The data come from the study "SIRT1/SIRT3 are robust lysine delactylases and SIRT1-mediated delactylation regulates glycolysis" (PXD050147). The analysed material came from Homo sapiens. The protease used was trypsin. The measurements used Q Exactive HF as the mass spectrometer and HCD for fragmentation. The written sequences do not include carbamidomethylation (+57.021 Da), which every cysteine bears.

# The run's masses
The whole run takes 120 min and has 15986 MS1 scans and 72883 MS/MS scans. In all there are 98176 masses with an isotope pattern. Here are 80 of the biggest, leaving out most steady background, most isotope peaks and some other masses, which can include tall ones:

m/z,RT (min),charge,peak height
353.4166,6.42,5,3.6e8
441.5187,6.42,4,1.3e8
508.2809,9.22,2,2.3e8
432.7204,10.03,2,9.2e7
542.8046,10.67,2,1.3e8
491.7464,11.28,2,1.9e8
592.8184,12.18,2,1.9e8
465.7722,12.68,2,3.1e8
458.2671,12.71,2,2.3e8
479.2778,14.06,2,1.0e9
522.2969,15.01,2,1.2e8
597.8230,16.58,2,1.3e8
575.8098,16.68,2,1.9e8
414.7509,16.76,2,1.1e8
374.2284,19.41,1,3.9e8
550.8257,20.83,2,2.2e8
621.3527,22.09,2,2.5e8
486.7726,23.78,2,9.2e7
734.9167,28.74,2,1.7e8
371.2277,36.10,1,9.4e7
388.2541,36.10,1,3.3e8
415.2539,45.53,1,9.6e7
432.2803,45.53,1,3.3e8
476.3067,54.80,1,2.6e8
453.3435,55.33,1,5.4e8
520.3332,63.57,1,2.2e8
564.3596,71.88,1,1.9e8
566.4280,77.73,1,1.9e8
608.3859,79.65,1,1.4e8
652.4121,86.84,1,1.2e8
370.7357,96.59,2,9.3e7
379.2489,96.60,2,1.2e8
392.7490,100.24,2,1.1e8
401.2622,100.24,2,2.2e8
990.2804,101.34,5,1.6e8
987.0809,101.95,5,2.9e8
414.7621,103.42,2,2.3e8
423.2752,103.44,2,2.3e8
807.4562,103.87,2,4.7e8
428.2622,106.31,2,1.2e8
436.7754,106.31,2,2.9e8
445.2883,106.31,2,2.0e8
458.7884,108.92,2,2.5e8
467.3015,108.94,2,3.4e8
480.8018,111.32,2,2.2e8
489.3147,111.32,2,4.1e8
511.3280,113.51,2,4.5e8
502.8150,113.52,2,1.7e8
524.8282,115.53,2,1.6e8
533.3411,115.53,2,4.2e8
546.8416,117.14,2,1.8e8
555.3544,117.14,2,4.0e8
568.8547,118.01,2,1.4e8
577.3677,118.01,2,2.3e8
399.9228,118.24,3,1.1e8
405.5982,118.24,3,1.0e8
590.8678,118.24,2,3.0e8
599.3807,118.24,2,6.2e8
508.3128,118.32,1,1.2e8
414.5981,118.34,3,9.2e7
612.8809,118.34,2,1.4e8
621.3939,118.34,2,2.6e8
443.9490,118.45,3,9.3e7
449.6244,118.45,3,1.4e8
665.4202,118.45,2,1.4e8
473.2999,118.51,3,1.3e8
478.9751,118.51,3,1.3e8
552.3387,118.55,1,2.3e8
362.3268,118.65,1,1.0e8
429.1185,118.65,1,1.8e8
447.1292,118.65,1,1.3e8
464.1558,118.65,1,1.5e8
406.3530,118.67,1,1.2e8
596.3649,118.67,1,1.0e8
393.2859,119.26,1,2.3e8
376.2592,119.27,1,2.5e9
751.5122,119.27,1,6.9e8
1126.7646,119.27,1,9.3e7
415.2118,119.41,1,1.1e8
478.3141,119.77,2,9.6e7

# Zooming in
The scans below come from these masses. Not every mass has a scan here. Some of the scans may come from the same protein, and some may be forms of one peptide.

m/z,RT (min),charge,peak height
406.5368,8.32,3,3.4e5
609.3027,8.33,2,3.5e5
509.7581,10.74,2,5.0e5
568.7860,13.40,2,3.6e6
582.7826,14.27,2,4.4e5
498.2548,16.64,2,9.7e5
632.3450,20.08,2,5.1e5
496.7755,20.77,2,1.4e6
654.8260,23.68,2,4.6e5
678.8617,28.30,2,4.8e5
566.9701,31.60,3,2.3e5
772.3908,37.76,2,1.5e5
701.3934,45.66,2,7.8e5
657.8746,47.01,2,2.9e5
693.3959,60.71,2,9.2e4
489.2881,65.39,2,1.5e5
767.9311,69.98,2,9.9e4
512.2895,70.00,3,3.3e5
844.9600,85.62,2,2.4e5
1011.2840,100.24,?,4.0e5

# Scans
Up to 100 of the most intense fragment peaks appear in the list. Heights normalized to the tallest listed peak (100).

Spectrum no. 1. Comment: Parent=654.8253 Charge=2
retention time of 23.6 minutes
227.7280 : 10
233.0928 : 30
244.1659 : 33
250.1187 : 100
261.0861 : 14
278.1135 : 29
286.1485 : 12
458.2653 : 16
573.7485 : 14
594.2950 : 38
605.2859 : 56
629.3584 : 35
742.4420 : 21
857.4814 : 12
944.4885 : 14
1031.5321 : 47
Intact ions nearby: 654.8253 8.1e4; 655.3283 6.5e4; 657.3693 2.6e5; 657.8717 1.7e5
Peaks accounted for:
244.1659: y2 +PK
629.3584: y5 +GK(+72.02)Q
742.4420: y6 +L
857.4814: y7 +D
944.4885: y8 +S
1031.5321: y9 +S
278.1135: b2 +NY
261.0861: b2-NH3
250.1187: a2
Candidate: NYSSDLGK(+72.02)QPK (0.90)

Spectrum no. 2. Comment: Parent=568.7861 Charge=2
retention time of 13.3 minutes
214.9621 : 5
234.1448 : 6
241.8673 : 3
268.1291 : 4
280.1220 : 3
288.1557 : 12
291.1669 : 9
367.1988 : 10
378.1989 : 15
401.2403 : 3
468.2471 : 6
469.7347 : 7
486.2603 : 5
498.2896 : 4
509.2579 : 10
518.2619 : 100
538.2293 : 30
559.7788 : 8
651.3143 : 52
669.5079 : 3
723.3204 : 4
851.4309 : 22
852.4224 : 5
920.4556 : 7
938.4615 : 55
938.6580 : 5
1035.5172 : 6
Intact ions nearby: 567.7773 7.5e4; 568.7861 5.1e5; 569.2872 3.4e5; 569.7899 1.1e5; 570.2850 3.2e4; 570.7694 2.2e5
Peaks accounted for:
234.1448: y2 +SK
291.1669: y3 +G
378.1989: y4 +S
538.2293: y5 +C
651.3143: y6 +L
851.4309: y7 +K(+72.02)
938.4615: y8 +S
469.7347: y8++
1035.5172: y9 +P
518.2619: y9++
486.2603: b4
920.4556: y8-H2O
509.2579: y9-H2O++
268.1291: b3-H2O
468.2471: b4-H2O
559.7788: precursor-H2O++
288.1557: internal SK(+72.02)
401.2403: internal SK(+72.02)L
498.2896: internal PSK(+72.02)L
Candidate: TPSK(+72.02)LCSGSK (0.90)

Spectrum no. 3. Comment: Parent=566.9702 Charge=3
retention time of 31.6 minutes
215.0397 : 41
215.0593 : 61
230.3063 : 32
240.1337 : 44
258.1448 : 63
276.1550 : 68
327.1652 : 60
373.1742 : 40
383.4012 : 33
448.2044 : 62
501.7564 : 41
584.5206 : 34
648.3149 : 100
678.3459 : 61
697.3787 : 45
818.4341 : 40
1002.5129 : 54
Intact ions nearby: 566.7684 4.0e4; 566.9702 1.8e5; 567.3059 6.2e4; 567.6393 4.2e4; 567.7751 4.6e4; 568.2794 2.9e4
Peaks accounted for:
276.1550: y2 +EK
448.2044: y4 +GD
648.3149: y5 +K(+72.02)
818.4341: y7 +AV
1002.5129: y9 +PS
501.7564: y9++
258.1448: b2 +EK
697.3787: b6
373.1742: y3-H2O
240.1337: b2-H2O
327.1652: internal PQT
Candidate: EKPQTLPSAVK(+72.02)GDEK (0.40); anything else (0.60)

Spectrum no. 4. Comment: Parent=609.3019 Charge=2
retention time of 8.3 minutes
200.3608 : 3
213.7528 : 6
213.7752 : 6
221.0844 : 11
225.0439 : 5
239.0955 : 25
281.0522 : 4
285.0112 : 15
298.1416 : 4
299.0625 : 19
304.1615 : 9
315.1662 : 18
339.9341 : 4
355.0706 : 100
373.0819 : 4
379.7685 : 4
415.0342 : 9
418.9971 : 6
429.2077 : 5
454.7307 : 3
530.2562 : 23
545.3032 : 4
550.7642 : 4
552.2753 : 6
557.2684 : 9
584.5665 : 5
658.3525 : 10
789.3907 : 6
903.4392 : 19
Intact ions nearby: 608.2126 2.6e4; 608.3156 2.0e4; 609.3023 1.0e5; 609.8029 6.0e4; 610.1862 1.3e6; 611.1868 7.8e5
Peaks accounted for:
304.1615: y2 +ER
530.2562: y4 +PE
658.3525: y5 +K
789.3907: y6 +M
903.4392: y7 +N
552.2753: y8++ +K(+72.02)
315.1662: b2 +NK(+72.02)
429.2077: b3 +N
298.1416: b2-NH3
Candidate: NK(+72.02)NMKPEER (0.90)

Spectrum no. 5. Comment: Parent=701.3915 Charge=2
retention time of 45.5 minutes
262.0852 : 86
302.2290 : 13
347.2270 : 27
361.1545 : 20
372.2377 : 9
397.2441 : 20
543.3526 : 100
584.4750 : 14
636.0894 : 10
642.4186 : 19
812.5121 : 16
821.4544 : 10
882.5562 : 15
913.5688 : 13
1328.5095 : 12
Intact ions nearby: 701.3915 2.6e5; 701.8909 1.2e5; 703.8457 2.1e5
Peaks accounted for:
347.2270: y2 +K(+72.02)K
543.3526: y4 +PV
642.4186: y5 +V
812.5121: y7 +AV
913.5688: y8 +T
262.0852: b2 +NM(+15.99)
361.1545: b3 +V
397.2441: internal PVK(+72.02)
Candidate: NM(+15.99)VQTAVVPVK(+72.02)K (0.85); anything else (0.15)

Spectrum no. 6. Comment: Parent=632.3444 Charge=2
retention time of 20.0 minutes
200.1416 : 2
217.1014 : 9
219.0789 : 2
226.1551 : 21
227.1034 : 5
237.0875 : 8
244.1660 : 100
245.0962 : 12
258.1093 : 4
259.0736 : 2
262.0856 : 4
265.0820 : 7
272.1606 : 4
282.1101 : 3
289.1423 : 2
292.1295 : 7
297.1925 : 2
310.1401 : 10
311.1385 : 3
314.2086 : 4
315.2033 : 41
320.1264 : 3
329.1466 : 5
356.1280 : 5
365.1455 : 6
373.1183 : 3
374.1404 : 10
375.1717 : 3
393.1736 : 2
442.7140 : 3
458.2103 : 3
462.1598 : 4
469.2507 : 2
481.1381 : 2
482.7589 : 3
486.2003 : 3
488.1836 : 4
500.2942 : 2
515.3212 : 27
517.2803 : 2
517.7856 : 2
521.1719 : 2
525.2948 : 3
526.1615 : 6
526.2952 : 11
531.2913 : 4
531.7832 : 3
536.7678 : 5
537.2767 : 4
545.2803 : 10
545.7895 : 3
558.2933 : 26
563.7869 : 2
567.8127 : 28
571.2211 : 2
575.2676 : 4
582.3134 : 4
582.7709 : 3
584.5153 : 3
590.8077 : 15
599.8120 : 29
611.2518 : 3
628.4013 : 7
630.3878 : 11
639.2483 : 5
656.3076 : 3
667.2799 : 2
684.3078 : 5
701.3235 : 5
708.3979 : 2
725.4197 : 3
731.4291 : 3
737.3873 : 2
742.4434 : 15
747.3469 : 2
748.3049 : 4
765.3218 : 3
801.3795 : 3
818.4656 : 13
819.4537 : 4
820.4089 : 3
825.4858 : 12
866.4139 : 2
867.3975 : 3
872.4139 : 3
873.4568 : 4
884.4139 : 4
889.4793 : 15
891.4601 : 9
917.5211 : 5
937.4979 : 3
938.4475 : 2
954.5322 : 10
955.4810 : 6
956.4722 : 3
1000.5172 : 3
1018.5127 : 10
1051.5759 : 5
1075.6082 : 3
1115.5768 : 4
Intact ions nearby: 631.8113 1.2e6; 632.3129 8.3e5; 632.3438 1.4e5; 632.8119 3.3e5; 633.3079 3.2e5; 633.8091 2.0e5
Peaks accounted for:
630.3878: y5
731.4291: y6 +T
818.4656: y7 +S
917.5211: y8 +V
1075.6082: y10 +SA
1018.5127: b10
515.3212: y4-H2O
258.1093: b3-H2O
329.1466: b4-H2O
1000.5172: b10-H2O
Candidate: TSSAVSTPSK(+72.02)VK (0.25); TSSAVSTPSKVK(+72.02) (0.10); anything else (0.65)
The site of the modification is ambiguous.

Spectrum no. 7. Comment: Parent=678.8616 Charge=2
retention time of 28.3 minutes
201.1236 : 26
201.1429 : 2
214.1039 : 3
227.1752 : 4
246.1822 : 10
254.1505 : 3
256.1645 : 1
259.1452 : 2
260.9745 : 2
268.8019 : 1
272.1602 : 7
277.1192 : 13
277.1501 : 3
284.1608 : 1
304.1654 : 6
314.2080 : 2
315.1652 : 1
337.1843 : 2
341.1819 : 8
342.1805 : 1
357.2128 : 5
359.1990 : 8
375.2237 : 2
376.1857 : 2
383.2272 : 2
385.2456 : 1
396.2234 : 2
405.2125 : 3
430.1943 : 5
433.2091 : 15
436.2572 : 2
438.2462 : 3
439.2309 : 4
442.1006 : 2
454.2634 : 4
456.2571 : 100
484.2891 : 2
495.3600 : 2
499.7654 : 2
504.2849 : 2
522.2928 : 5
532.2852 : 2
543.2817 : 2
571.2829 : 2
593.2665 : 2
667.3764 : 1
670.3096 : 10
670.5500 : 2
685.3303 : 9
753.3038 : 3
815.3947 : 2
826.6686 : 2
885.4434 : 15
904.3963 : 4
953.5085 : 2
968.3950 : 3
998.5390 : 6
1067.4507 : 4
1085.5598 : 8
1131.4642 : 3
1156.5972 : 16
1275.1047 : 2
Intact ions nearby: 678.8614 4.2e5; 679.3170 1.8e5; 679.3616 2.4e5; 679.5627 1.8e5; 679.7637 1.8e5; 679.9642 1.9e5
Peaks accounted for:
456.2571: y4
571.2829: y5 +D
685.3303: y6 +N
885.4434: y7 +K(+72.02)
998.5390: y8 +I
1085.5598: y9 +S
543.2817: y9++
1156.5972: y10 +A
201.1236: b2 +TV
272.1602: b3 +A
359.1990: b4 +S
499.7654: b9++
342.1805: y3-NH3
438.2462: y4-H2O
439.2309: y4-NH3
254.1505: b3-H2O
341.1819: b4-H2O
454.2634: b5-H2O
314.2080: internal IK(+72.02)
315.1652: internal K(+72.02)N
430.1943: internal K(+72.02)ND
Candidate: TVASIK(+72.02)NDPPSR (0.90)

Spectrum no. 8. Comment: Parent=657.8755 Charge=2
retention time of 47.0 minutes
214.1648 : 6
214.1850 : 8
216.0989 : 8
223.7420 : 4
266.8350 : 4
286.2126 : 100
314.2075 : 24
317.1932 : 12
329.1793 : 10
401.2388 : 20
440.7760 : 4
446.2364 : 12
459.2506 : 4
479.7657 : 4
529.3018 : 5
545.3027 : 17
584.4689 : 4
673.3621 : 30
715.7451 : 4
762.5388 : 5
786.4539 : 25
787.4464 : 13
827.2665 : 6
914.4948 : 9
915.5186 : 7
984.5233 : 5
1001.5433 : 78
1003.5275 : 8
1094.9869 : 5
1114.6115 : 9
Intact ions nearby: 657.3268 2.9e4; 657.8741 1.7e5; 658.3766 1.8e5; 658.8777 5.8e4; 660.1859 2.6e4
Peaks accounted for:
317.1932: y3 +AAR
446.2364: y4 +E
545.3027: y5 +V
673.3621: y6 +Q
786.4539: y7 +L
914.4948: y8 +Q
1001.5433: y9 +S
1114.6115: y10 +L
314.2075: b2 +K(+72.02)L
401.2388: b3 +S
529.3018: b4 +Q
984.5233: y9-NH3
286.2126: a2
216.0989: internal SQ
329.1793: internal LSQ
Candidate: K(+72.02)LSQLQVEAAR (0.90)

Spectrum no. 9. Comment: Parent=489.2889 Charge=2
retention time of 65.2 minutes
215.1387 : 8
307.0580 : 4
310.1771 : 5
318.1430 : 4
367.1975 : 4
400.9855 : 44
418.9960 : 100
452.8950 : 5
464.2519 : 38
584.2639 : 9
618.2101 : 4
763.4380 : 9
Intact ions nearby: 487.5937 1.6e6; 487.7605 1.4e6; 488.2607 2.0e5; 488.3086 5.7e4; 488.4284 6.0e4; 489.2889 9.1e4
Peaks accounted for:
310.1771: y2 +YK
367.1975: y3 +G
464.2519: y4 +P
763.4380: y7 +LSV
215.1387: b2 +TL
318.1430: internal PGY
Candidate: TLLSVPGYK (0.99)

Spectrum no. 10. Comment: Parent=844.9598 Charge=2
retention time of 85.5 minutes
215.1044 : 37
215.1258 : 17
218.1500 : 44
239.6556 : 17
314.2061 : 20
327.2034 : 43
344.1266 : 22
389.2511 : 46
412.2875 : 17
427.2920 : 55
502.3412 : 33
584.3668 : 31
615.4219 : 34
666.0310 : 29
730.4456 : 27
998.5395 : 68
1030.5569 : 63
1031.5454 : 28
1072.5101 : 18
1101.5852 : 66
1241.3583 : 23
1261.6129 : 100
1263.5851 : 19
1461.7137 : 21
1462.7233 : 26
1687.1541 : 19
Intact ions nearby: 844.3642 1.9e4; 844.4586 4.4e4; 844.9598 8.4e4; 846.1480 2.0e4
Peaks accounted for:
389.2511: y3 +TLR
502.3412: y4 +I
615.4219: y5 +I
730.4456: y6 +D
1030.5569: y9 +GNE
1101.5852: y10 +A
1261.6129: y11 +C
1461.7137: y12 +K(+72.02)
427.2920: b3 +ILK(+72.02)
314.2061: internal LK(+72.02)
1462.7233: y12 isotope
Candidate: ILK(+72.02)CAGNEDIITLR via the M+1 peak (0.90)

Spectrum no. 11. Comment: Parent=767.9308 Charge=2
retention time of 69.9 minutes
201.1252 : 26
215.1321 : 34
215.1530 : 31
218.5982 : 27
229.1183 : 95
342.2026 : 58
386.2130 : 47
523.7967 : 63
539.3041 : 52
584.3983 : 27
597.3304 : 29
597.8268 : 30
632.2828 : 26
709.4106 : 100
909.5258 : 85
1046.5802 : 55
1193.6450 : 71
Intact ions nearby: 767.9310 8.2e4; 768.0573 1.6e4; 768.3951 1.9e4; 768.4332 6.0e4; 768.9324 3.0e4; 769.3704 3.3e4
Peaks accounted for:
539.3041: y4
709.4106: y6 +GL
909.5258: y7 +K(+72.02)
1046.5802: y8 +H
523.7967: y8++
1193.6450: y9 +F
597.3304: y9++
229.1183: b2 +DL
342.2026: b3 +I
201.1252: a2
597.8268: y9++ isotope
Candidate: DLIFHK(+72.02)GLHNLR (0.90)

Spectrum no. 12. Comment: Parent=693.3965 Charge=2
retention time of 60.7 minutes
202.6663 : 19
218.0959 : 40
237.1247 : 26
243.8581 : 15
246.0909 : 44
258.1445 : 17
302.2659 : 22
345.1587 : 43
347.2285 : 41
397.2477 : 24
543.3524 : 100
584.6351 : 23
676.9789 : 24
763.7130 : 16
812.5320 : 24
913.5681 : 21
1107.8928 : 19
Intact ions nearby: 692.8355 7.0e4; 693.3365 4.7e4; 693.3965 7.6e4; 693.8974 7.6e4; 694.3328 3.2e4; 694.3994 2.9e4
Relative to scan 5, the neutral mass is about 15.99 Da lighter. Recurring here: that scan's y2, y4 and y8. Shifted by that mass: scan 5's b2 to 246.0909, b3 to 345.1587.
Peaks accounted for:
347.2285: y2 +K(+72.02)K
543.3524: y4 +PV
812.5320: y7 +AVV
913.5681: y8 +T
246.0909: b2 +NM
345.1587: b3 +V
218.0959: a2
397.2477: internal PVK(+72.02)
Candidate: NMVQTAVVPVK(+72.02)K (0.80); NMVQTAVVPVKK(+72.02) (0.05); anything else (0.15)
The site of the modification is ambiguous.

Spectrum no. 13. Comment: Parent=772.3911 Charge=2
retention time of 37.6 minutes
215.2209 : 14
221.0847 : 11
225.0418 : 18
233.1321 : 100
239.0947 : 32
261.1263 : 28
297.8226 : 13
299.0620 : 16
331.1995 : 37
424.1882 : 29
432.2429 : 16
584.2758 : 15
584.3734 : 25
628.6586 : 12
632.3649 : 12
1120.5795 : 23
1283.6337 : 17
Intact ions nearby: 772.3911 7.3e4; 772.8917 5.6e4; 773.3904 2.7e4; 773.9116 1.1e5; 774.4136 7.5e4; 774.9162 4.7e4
Peaks accounted for:
331.1995: y3 +PSK
432.2429: y4 +T
632.3649: y5 +K(+72.02)
1120.5795: y10
1283.6337: y11 +Y
261.1263: b2 +M(+15.99)I
424.1882: b3 +Y
233.1321: a2
Candidate: M(+15.99)IYSSSNLK(+72.02)TPSK (0.40); anything else (0.60)

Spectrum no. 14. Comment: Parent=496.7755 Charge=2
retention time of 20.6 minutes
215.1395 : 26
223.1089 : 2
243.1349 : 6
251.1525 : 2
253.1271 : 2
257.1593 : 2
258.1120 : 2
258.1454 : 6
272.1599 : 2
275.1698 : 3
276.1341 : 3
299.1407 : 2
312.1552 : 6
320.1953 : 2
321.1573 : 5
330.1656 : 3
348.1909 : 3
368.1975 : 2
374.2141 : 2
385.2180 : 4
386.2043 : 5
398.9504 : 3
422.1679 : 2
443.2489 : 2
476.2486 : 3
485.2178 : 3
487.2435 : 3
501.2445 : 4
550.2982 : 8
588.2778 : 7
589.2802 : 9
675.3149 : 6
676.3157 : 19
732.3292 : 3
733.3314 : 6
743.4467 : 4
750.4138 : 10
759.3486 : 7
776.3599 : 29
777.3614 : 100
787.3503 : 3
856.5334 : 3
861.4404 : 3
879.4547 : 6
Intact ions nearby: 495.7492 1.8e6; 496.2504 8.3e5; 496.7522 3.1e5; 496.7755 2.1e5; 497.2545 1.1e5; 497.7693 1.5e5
Peaks accounted for:
275.1698: y2 +QK
550.2982: y4 +FQ
750.4138: y5 +K(+72.02)
879.4547: y6 +E
243.1349: b2 +LE
443.2489: b3 +K(+72.02)
257.1593: y2-H2O
258.1454: y2-NH3
385.2180: y3-H2O
386.2043: y3-NH3
861.4404: y6-H2O
215.1395: a2
476.2486: internal K(+72.02)FQ
Candidate: LEK(+72.02)FQQK (0.90)

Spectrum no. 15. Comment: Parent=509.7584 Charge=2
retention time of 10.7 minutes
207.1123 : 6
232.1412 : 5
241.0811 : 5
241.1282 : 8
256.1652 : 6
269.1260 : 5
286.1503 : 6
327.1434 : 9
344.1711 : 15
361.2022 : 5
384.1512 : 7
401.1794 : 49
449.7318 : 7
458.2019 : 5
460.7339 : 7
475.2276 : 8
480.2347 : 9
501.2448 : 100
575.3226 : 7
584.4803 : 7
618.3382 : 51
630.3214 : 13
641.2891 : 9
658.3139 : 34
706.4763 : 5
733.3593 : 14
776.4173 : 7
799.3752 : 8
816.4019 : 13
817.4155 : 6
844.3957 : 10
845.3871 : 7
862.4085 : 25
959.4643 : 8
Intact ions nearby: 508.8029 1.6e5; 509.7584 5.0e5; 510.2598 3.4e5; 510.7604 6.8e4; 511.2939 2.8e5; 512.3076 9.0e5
Peaks accounted for:
361.2022: y2 +WR
618.3382: y4 +GK(+72.02)
733.3593: y5 +D
862.4085: y6 +E
286.1503: b2 +RE
401.1794: b3 +D
458.2019: b4 +G
658.3139: b5 +K(+72.02)
844.3957: b6 +W
344.1711: y2-NH3
845.3871: y6-NH3
269.1260: b2-NH3
384.1512: b3-NH3
641.2891: b5-NH3
630.3214: a5
816.4019: a6
501.2448: precursor-NH3++
Candidate: REDGK(+72.02)WR (0.90)

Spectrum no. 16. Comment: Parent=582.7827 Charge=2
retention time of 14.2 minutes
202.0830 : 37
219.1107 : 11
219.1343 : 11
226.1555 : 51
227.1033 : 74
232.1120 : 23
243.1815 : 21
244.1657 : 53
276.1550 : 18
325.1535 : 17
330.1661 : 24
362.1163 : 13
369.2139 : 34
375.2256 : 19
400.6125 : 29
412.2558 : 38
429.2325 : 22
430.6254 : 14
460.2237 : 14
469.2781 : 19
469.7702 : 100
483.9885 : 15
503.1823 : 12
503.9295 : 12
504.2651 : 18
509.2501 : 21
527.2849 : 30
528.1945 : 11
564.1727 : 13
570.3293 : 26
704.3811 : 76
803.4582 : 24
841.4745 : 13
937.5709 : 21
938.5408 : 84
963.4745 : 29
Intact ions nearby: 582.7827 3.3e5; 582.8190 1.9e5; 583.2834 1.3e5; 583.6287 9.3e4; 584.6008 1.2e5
Peaks accounted for:
276.1550: y2 +EK
375.2256: y3 +V
504.2651: y4 +E
704.3811: y5 +K(+72.02)
803.4582: y6 +V
963.4745: y7 +C
202.0830: b2 +SN
362.1163: b3 +C
429.2325: internal VK(+72.02)E
460.2237: internal CVK(+72.02)
Candidate: SNCVK(+72.02)EVEK (0.90)

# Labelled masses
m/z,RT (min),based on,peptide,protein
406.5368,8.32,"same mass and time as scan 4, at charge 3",NK(+72.02)NMKPEER,RBM27
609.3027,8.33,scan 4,NK(+72.02)NMKPEER,RBM27
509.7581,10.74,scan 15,REDGK(+72.02)WR,RBM27
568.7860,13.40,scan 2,TPSK(+72.02)LCSGSK,RBM27
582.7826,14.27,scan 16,SNCVK(+72.02)EVEK,KIF2A
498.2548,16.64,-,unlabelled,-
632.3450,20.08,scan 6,TSSAVSTPSK(+72.02)VK (only a guess),"RBM27, if the peptide is right"
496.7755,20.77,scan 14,LEK(+72.02)FQQK,VARS1
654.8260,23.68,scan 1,NYSSDLGK(+72.02)QPK,TIMELESS
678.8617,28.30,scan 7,TVASIK(+72.02)NDPPSR,KIF2A
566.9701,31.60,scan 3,EKPQTLPSAVK(+72.02)GDEK (only a guess),"PPP1R8, if the peptide is right"
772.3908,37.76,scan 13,M(+15.99)IYSSSNLK(+72.02)TPSK (only a guess),"RBM27, if the peptide is right"
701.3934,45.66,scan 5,NM(+15.99)VQTAVVPVK(+72.02)K,PPP1R8
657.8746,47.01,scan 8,K(+72.02)LSQLQVEAAR,RBM27
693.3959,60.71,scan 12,NMVQTAVVPVK(+72.02)K (site uncertain),PPP1R8
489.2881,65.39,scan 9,TLLSVPGYK,VARS1
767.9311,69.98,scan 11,DLIFHK(+72.02)GLHNLR,TIMELESS
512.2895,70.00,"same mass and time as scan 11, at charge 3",DLIFHK(+72.02)GLHNLR,TIMELESS
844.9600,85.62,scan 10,ILK(+72.02)CAGNEDIITLR via the M+1 peak,PCNA
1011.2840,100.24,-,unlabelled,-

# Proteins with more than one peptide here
- Scans 1 and 11: 2 peptides of Protein timeless homolog (TIMELESS, Q9UNS1). These scans cover residues 294-316 of its 1208 residues.
- Scans 2, 4, 8 and 15: 4 peptides of RNA-binding protein 27 (RBM27, Q9P2N5). These scans cover residues 138-144, 796-805, 851-859 and 925-935 of its 1060 residues. Scans 6 and 13 may belong here too.
- Scans 7 and 16: 2 peptides of Kinesin-like protein KIF2A (KIF2A, O00139). These scans cover residues 97-108 and 157-165 of its 706 residues.
- Scans 9 and 14: 2 peptides of Valine--tRNA ligase (VARS1, P26640). These scans cover residues 244-250 and 499-507 of its 1264 residues.